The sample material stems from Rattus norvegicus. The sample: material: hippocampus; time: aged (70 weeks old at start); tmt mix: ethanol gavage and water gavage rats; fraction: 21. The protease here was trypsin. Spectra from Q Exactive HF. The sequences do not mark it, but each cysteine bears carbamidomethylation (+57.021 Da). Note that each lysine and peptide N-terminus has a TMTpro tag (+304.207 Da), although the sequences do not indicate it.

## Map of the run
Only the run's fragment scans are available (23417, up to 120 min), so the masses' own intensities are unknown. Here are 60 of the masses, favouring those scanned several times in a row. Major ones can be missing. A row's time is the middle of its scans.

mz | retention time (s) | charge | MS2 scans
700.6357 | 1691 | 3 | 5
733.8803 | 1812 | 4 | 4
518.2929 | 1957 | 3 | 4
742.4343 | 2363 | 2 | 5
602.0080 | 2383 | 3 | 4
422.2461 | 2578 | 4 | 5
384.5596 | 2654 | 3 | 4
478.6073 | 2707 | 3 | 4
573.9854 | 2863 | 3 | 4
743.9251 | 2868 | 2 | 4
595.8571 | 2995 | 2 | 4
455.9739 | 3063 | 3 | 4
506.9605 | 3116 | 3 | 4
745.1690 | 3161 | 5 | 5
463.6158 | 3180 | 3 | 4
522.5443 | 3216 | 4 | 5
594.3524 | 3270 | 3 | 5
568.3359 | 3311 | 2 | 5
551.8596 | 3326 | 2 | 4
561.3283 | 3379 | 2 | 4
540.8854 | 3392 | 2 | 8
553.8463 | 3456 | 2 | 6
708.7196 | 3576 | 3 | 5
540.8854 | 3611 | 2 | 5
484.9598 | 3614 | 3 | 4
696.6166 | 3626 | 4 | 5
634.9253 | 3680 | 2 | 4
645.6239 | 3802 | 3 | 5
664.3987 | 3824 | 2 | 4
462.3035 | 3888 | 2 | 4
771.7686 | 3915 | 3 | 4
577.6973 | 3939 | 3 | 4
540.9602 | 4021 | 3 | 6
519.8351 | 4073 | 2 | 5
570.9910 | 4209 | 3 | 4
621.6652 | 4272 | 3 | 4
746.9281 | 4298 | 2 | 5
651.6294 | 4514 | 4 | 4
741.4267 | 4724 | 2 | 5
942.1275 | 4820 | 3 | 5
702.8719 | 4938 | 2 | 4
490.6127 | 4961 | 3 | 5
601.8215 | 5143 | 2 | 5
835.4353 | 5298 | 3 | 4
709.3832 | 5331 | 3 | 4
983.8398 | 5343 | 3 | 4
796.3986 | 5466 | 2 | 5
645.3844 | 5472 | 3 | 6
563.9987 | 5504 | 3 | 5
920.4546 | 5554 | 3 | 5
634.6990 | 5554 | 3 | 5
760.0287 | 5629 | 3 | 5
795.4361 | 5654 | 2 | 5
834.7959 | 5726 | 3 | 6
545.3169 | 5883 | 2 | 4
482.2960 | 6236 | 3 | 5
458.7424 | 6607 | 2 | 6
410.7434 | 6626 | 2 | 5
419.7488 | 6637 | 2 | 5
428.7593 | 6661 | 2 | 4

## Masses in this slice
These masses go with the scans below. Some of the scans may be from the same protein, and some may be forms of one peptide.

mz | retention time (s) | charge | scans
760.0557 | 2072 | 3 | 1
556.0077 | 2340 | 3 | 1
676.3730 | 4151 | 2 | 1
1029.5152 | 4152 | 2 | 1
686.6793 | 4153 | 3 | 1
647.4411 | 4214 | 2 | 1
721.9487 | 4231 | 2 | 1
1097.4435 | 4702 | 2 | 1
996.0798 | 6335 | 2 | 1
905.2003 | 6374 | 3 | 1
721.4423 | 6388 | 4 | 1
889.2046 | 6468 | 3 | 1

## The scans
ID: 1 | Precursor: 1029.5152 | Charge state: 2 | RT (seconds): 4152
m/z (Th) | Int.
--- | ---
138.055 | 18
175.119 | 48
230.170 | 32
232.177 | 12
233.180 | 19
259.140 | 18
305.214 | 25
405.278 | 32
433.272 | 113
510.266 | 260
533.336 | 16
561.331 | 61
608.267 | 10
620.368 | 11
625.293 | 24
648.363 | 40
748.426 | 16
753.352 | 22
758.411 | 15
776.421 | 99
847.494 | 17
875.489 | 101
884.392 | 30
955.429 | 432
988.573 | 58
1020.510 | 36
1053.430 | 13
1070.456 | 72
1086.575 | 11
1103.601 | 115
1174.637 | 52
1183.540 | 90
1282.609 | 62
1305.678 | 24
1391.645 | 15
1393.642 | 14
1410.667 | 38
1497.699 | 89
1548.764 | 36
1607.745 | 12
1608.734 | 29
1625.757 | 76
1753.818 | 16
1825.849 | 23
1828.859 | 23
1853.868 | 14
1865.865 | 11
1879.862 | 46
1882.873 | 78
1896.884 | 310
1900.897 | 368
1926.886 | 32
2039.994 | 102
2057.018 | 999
Top candidate: QQSQVLDAMQDSFTR (confident)
Protein: Clusterin (Clu, P05371)
Interpreted peaks: 955.429 is y8; 510.266 is y4; 1103.601 is b7; 433.272 is b1; 875.489 is b5; 776.421 is b4; 1183.540 is y10; 1497.699 is y13; 1625.757 is y14; 1070.456 is y9; 1282.609 is y11; 561.331 is b2; 988.573 is b6; 1174.637 is b8; 175.119 is y1; 648.363 is b3; 1410.667 is y12; 1548.764 is b11; 1020.510 is precursor-18^2; 405.278 is a1; 884.392 is y7; 1608.734 is y14-17; 305.214 is intact tag; 625.293 is y5; 1305.678 is b9; 753.352 is y6; 259.140 is y2-17; 847.494 is a5; 533.336 is a2; 748.426 is a4; 758.411 is b4-18; 1393.642 is y12-17; 1053.430 is y9-17; 1607.745 is y14-18; 1086.575 is b7-17; 620.368 is a3; 608.267 is y5-17

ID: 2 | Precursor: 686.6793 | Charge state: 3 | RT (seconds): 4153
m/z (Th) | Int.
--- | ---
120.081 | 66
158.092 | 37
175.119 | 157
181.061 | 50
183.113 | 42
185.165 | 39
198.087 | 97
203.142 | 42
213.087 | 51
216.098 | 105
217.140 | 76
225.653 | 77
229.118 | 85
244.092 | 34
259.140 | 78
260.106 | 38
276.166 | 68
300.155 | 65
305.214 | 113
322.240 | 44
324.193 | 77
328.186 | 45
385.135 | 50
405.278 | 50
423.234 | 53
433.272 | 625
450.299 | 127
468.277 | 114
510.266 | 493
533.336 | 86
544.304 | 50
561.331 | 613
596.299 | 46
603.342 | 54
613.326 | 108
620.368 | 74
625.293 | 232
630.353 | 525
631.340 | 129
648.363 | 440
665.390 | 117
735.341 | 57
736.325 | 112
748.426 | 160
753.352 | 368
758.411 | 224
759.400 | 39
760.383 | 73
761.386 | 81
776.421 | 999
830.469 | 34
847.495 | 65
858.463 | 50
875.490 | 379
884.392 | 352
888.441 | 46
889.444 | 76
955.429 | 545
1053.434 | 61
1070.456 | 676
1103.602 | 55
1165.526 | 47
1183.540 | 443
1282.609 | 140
The same neutral mass as scan 1, in a different charge state and at about the same time. Recurring here: that scan's y4, y5, y6, y7, y8, y9, y10 and y11.
Top candidate: QQSQVLDAMQDSFTR (confident)
Protein: Clusterin (Clu, P05371)
Interpreted peaks: 776.421 is b4; 1070.456 is y9; 433.272 is b1; 561.331 is b2; 955.429 is y8; 630.353 is b3-18; 510.266 is y4; 1183.540 is y10; 648.363 is b3; 875.490 is b5; 753.352 is y6; 884.392 is y7; 625.293 is y5; 758.411 is b4-18; 748.426 is a4; 175.119 is y1; 1282.609 is y11; 631.340 is b3-17; 305.214 is intact tag; 736.325 is y6-17; 216.098 is QS internal; 198.087 is QS-18 internal; 533.336 is a2; 229.118 is LD internal; 259.140 is y2-17; 620.368 is a3; 276.166 is y2; 120.081 is immonium F; 300.155 is LDA internal; 847.495 is a5; 1053.434 is y9-17; 735.341 is y6-18; 1103.602 is b7; 423.234 is y3; 405.278 is a1; 544.304 is b2-17; 858.463 is b5-17; 1165.526 is y10-18; 328.186 is VLD internal; 759.400 is b4-17; 260.106 is MQ internal; 158.092 is y1-17; 244.092 is QD internal

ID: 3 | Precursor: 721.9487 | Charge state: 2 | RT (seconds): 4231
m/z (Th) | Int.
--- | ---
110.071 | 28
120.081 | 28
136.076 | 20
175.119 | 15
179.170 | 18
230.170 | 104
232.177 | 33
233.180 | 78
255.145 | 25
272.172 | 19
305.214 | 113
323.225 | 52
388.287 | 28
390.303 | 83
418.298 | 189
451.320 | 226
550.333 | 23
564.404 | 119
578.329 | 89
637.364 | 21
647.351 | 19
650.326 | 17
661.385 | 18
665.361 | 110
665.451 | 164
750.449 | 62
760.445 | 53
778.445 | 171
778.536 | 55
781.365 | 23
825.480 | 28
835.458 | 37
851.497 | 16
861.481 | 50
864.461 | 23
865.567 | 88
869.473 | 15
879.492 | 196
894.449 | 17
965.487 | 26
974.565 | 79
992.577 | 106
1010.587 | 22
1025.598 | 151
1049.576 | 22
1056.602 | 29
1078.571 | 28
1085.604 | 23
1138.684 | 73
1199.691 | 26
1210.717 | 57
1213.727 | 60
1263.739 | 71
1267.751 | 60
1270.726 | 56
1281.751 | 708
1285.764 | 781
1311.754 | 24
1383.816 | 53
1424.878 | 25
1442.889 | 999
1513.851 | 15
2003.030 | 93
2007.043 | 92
Top candidate: LCSLTLK (confident)
Protein: Phosphofurin acidic cluster sorting protein 2 (Pacs2, D3ZJG4)
Interpreted peaks: 1442.889 is precursor; 451.320 is y1; 879.492 is b5; 418.298 is b1; 778.445 is b4; 665.451 is y3; 1025.598 is y6; 564.404 is y2; 305.214 is intact tag; 665.361 is b3; 992.577 is b6; 578.329 is b2; 865.567 is y5; 390.303 is a1; 974.565 is b6-18; 750.449 is a4; 778.536 is y4; 861.481 is b5-18; 550.333 is a2; 637.364 is a3; 647.351 is b3-18; 851.497 is a5

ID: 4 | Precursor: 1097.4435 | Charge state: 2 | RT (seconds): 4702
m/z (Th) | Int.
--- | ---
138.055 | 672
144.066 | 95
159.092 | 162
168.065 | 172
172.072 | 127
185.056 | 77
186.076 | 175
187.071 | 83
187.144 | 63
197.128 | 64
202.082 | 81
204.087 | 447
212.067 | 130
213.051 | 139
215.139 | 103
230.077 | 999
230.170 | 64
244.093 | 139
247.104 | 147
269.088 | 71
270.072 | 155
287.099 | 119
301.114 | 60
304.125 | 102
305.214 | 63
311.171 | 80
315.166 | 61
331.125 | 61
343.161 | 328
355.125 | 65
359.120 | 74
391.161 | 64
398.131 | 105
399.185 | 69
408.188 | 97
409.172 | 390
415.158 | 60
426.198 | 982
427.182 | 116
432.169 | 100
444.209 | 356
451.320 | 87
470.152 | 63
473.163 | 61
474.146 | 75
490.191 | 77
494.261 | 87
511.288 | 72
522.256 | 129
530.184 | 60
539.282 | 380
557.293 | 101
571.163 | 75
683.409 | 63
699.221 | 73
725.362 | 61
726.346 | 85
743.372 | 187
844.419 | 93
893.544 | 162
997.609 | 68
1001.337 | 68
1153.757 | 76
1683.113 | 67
Top candidate: unknown

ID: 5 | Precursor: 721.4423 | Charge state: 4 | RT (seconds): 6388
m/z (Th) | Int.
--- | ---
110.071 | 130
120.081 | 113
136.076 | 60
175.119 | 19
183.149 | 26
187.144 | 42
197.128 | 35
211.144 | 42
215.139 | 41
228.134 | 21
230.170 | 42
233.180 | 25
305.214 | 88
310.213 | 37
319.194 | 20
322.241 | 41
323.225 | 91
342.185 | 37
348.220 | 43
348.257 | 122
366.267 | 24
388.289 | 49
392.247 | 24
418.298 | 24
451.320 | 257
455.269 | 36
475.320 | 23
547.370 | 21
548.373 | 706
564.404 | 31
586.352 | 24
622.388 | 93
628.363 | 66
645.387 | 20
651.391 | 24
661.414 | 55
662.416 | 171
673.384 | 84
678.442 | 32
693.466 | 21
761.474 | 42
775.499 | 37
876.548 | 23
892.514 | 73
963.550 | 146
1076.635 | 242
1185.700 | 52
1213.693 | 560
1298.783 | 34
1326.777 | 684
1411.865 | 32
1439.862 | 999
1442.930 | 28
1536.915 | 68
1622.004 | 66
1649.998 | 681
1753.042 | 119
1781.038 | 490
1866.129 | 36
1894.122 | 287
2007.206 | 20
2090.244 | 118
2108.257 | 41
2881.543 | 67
Top candidate: ELTLMALHIIPLMLLTINPK (probable); else LETLMALHIIPLMLLTINPK (unlikely)
The order of two neighbouring residues is in doubt.
Protein: NADH-ubiquinone oxidoreductase chain 4 (Mt-nd4, P05508)
Interpreted peaks (top candidate): 1439.862 is b10; 548.373 is y2; 1326.777 is b9; 1649.998 is b12; 1213.693 is b8; 1781.038 is b13; 1894.122 is b14; 451.320 is y1; 1076.635 is b7; 662.416 is y3; 963.550 is b6; 110.071 is immonium H; 1753.042 is a13; 2090.244 is b16-18; 305.214 is intact tag; 892.514 is b5; 1536.915 is b11; 1622.004 is a12; 1185.700 is a8; 211.144 is IP internal; 761.474 is b4; 187.144 is LT-28 internal; 215.139 is LT internal; 2108.257 is b16; 342.185 is PLM internal; 775.499 is y4; 455.269 is IPLM internal; 1866.129 is a14; 197.128 is LT-18 internal; 1298.783 is a9; 1411.865 is a10; 183.149 is IP-28 internal; 876.548 is y5; 228.134 is IN internal; 2007.206 is b15; 645.387 is y3-17

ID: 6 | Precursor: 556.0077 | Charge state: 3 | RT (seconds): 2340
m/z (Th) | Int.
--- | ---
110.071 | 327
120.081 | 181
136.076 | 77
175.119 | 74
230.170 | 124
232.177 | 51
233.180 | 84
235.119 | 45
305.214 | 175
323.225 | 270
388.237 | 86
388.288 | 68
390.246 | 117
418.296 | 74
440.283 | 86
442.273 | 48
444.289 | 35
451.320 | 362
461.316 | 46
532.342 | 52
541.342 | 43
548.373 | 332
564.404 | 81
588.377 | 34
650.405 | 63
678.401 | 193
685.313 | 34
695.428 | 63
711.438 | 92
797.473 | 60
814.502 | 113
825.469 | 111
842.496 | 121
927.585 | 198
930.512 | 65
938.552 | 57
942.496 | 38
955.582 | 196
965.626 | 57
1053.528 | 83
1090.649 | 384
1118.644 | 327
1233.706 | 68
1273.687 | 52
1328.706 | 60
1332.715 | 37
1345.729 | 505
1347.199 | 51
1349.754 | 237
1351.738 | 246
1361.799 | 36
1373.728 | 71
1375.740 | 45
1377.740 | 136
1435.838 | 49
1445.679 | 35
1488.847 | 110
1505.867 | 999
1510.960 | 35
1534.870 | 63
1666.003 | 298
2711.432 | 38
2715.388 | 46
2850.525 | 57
Top candidate: RPHFLYPK (confident)
Protein: Clusterin (Clu, P05371)
Interpreted peaks: 1090.649 is a6; 451.320 is y1; 548.373 is y2; 1118.644 is b6; 110.071 is immonium H; 1666.003 is precursor; 927.585 is a5; 955.582 is b5; 678.401 is b3-17; 120.081 is immonium F; 305.214 is intact tag; 842.496 is b4; 814.502 is a4; 825.469 is b4-17; 711.438 is y3; 136.076 is immonium Y; 695.428 is b3; 938.552 is b5-17; 461.316 is b1; 541.342 is b2-17

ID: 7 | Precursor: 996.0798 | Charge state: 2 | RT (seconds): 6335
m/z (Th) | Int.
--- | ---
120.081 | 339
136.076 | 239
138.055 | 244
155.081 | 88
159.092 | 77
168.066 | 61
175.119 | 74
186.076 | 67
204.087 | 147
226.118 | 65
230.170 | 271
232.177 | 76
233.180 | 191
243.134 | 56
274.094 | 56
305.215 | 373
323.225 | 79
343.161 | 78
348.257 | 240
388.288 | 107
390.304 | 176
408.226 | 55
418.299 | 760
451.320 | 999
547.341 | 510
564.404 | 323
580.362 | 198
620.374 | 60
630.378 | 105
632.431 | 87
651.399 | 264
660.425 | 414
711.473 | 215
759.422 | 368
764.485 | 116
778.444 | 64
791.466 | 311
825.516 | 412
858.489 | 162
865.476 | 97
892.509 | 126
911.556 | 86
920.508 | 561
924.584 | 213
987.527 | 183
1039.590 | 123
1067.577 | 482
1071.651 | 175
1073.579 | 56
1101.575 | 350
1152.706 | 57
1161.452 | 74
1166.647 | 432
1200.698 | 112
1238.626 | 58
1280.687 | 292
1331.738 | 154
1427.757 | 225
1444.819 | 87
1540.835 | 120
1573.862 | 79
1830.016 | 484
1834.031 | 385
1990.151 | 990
Top candidate: LEIMEFVNFLK (confident)
Protein: AFG3 like matrix AAA peptidase subunit 2 (Afg3l2, F1LN92)
Interpreted peaks: 451.320 is y1; 418.299 is b1; 920.508 is b5; 547.341 is b2; 1067.577 is b6; 1166.647 is b7; 660.425 is b3; 825.516 is y4; 305.215 is intact tag; 120.081 is immonium F; 564.404 is y2; 791.466 is b4; 1280.687 is b8; 1427.757 is b9; 711.473 is y3; 924.584 is y5; 390.304 is a1; 1071.651 is y6; 1331.738 is y8; 892.509 is a5; 1540.835 is b10; 1200.698 is y7; 1444.819 is y9; 632.431 is a3; 1573.862 is y10; 243.134 is EI internal

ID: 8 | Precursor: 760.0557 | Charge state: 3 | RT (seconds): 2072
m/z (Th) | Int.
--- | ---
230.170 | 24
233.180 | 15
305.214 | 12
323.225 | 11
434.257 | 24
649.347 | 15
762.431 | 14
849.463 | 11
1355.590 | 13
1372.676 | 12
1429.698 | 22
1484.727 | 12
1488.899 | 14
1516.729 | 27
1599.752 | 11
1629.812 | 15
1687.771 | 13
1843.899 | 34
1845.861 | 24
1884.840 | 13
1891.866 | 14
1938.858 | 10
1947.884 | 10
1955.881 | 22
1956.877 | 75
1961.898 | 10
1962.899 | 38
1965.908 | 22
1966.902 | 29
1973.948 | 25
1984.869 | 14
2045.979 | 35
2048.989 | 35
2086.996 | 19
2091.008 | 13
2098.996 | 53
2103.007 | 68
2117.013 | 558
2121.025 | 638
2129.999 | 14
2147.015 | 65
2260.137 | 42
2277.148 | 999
Top candidate: unidentified

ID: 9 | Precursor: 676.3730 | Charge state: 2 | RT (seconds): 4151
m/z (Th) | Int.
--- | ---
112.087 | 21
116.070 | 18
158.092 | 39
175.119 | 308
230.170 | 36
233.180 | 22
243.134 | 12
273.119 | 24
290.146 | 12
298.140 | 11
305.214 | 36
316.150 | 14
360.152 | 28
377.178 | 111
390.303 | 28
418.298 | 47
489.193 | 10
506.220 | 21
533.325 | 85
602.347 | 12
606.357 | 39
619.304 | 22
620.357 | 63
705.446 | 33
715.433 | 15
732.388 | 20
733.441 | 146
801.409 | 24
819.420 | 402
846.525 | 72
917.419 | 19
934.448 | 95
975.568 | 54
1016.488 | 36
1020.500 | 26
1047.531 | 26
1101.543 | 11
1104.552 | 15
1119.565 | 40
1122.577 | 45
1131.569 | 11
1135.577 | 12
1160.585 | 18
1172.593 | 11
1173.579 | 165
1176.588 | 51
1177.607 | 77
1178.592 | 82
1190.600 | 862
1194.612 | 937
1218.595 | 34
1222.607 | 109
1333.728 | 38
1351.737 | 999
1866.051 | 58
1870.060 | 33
Top candidate: IDSLLESDR (confident)
Protein: Clusterin (Clu, P05371)
Interpreted peaks: 1351.737 is precursor; 819.420 is y7; 175.119 is y1; 733.441 is b4; 377.178 is y3; 934.448 is y8; 533.325 is b2; 846.525 is b5; 620.357 is b3; 975.568 is b6; 418.298 is b1; 158.092 is y1-17; 305.214 is intact tag; 705.446 is a4; 390.303 is a1; 360.152 is y3-17; 273.119 is y2-17; 801.409 is y7-18; 619.304 is y5; 112.087 is immonium R-17; 506.220 is y4; 732.388 is y6; 917.419 is y8-17; 715.433 is b4-18; 316.150 is DSL internal; 290.146 is y2; 602.347 is b3-18; 298.140 is DSL-18 internal; 489.193 is y4-17

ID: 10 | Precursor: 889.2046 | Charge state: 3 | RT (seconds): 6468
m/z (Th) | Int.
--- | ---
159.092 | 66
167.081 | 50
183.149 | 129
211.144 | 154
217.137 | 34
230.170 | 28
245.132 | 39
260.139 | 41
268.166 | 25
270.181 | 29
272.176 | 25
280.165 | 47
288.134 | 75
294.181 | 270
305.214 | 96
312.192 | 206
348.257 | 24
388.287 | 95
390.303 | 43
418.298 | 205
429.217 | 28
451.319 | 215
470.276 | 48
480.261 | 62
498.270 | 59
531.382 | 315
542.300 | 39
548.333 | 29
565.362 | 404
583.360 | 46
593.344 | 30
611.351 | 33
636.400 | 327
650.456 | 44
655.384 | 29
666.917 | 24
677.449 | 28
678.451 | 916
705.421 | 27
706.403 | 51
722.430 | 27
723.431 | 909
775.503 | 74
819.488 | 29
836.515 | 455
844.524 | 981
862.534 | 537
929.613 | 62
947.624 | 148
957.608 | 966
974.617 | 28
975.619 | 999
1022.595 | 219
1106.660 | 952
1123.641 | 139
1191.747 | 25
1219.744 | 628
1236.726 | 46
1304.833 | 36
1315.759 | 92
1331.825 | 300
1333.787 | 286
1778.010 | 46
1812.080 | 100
Top candidate: IIFPSIMLLPLTWLSANK (confident)
Protein: NADH-ubiquinone oxidoreductase chain 4 (Mt-nd4, P05508)
Interpreted peaks: 975.619 is b6; 844.524 is b5-18; 957.608 is b6-18; 1106.660 is b7; 678.451 is b3; 723.431 is y4; 1219.744 is b8; 862.534 is b5; 836.515 is y5; 565.362 is y2; 636.400 is y3; 531.382 is b2; 1333.787 is y9; 294.181 is PLT-18 internal; 1022.595 is y6; 451.319 is y1; 312.192 is PLT internal; 418.298 is b1; 211.144 is LP internal; 947.624 is a6; 1123.641 is y7; 183.149 is LP-28 internal; 1812.080 is b13-18; 305.214 is intact tag; 1315.759 is y9-18; 288.134 is TW internal; 775.503 is b4; 159.092 is immonium W; 498.270 is PLTW internal; 706.403 is y4-17; 1236.726 is y8; 650.456 is a3; 390.303 is a1; 260.139 is TW-28 internal; 245.132 is IM internal; 542.300 is PSIML internal; 217.137 is IM-28 internal; 611.351 is PLTWL internal; 548.333 is y2-17; 655.384 is PSIMLL internal; 819.488 is y5-17; 429.217 is PSIM internal; 705.421 is y4-18; 1191.747 is a8

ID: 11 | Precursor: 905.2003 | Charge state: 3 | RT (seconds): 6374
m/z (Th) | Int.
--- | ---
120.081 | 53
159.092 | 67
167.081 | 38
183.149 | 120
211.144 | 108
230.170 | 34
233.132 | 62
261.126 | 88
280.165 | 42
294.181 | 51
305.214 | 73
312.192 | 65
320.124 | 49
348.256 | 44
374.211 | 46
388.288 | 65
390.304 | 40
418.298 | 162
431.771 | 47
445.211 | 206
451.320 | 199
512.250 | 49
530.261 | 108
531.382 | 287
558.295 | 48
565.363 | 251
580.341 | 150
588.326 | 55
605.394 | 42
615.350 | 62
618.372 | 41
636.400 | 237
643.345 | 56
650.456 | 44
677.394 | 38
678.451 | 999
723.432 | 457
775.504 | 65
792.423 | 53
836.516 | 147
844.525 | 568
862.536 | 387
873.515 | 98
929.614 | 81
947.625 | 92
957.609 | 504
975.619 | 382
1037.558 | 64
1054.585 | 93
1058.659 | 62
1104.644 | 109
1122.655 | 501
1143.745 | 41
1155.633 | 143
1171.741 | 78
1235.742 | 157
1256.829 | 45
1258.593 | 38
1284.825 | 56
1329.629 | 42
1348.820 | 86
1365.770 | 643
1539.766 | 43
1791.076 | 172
Against scan 10, the neutral mass is about 47.99 Da heavier. The peaks in common include scan 10's b4, b5, b6, y1, y2, y3, y4 and y5.
Top candidate: IIFPSIM[+15.9949]LLPLTW[+31.9898]LSANK (probable)
Protein: NADH-ubiquinone oxidoreductase chain 4 (Mt-nd4, P05508)
Interpreted peaks: 678.451 is b3; 1365.770 is y9; 844.525 is b5-18; 957.609 is b6-18; 1122.655 is b7; 723.432 is y4; 862.536 is b5; 975.619 is b6; 531.382 is b2; 565.363 is y2; 636.400 is y3; 445.211 is PSIM[+15.9949] internal; 451.320 is y1; 418.298 is b1; 1235.742 is b8; 836.516 is y5; 1155.633 is y7; 183.149 is LP-28 internal; 1104.644 is b7-18; 530.261 is PLTW[+31.9898] internal; 211.144 is LP internal; 1054.585 is y6; 947.625 is a6; 261.126 is IM[+15.9949] internal; 1348.820 is b9; 1171.741 is b8-64; 305.214 is intact tag; 159.092 is immonium W; 775.504 is b4; 312.192 is PLT internal; 1037.558 is y6-17; 233.132 is IM[+15.9949]-28 internal; 1058.659 is b7-64; 1284.825 is b9-64; 643.345 is PLTW[+31.9898]L internal; 120.081 is immonium F; 294.181 is PLT-18 internal; 320.124 is TW[+31.9898] internal; 558.295 is PSIM[+15.9949]L internal; 374.211 is IM[+15.9949]L internal; 650.456 is a3; 390.304 is a1

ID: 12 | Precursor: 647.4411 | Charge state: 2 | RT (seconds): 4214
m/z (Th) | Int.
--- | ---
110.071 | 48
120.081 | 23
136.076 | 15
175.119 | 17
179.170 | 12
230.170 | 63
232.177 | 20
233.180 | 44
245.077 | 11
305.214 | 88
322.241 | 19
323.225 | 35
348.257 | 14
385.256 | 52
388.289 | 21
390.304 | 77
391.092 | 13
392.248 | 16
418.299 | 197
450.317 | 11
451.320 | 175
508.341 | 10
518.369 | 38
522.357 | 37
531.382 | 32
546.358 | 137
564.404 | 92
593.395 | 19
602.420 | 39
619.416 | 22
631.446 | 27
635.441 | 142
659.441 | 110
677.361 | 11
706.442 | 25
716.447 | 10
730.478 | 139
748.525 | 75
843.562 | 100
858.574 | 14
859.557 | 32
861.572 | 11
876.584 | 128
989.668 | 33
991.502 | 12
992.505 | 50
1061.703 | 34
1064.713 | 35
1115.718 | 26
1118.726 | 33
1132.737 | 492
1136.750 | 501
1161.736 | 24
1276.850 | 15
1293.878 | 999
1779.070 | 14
Top candidate: LVAAALK (unlikely)
Protein: Phospholipase A2 (Pla2g4d, D3ZQH6), if the peptide is right
Interpreted peaks: 1293.878 is precursor; 418.299 is b1; 451.320 is y1; 635.441 is y3; 730.478 is b5; 876.584 is y6; 659.441 is b4; 843.562 is b6; 564.404 is y2; 305.214 is intact tag; 390.304 is a1; 859.557 is y6-17; 631.446 is a4

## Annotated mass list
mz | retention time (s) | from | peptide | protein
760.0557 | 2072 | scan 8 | unknown | -
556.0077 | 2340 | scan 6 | RPHFLYPK | Clu
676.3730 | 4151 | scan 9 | IDSLLESDR | Clu
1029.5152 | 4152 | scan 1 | QQSQVLDAMQDSFTR | Clu
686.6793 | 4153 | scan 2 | QQSQVLDAMQDSFTR | Clu
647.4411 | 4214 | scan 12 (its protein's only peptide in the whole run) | LVAAALK (only a guess) | Pla2g4d, if the peptide is right (rests on one peptide)
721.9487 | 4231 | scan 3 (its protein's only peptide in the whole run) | LCSLTLK | Pacs2 (rests on one peptide)
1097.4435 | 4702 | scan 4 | unknown | -
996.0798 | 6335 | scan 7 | LEIMEFVNFLK | Afg3l2
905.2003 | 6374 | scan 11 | IIFPSIM[+15.9949]LLPLTW[+31.9898]LSANK | Mt-nd4
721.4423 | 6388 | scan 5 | ELTLMALHIIPLMLLTINPK | Mt-nd4
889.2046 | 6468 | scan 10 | IIFPSIMLLPLTWLSANK | Mt-nd4

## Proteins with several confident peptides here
- Scans 1, 2, 6 and 9: 3 peptides of Clusterin (Clu, P05371). These scans cover residues 158-181 and 214-221 of its 447 residues.
- Scans 5, 10 and 11: 2 peptides of NADH-ubiquinone oxidoreductase chain 4 (Mt-nd4, P05508). These scans cover residues 4-21 and 433-452 of its 459 residues.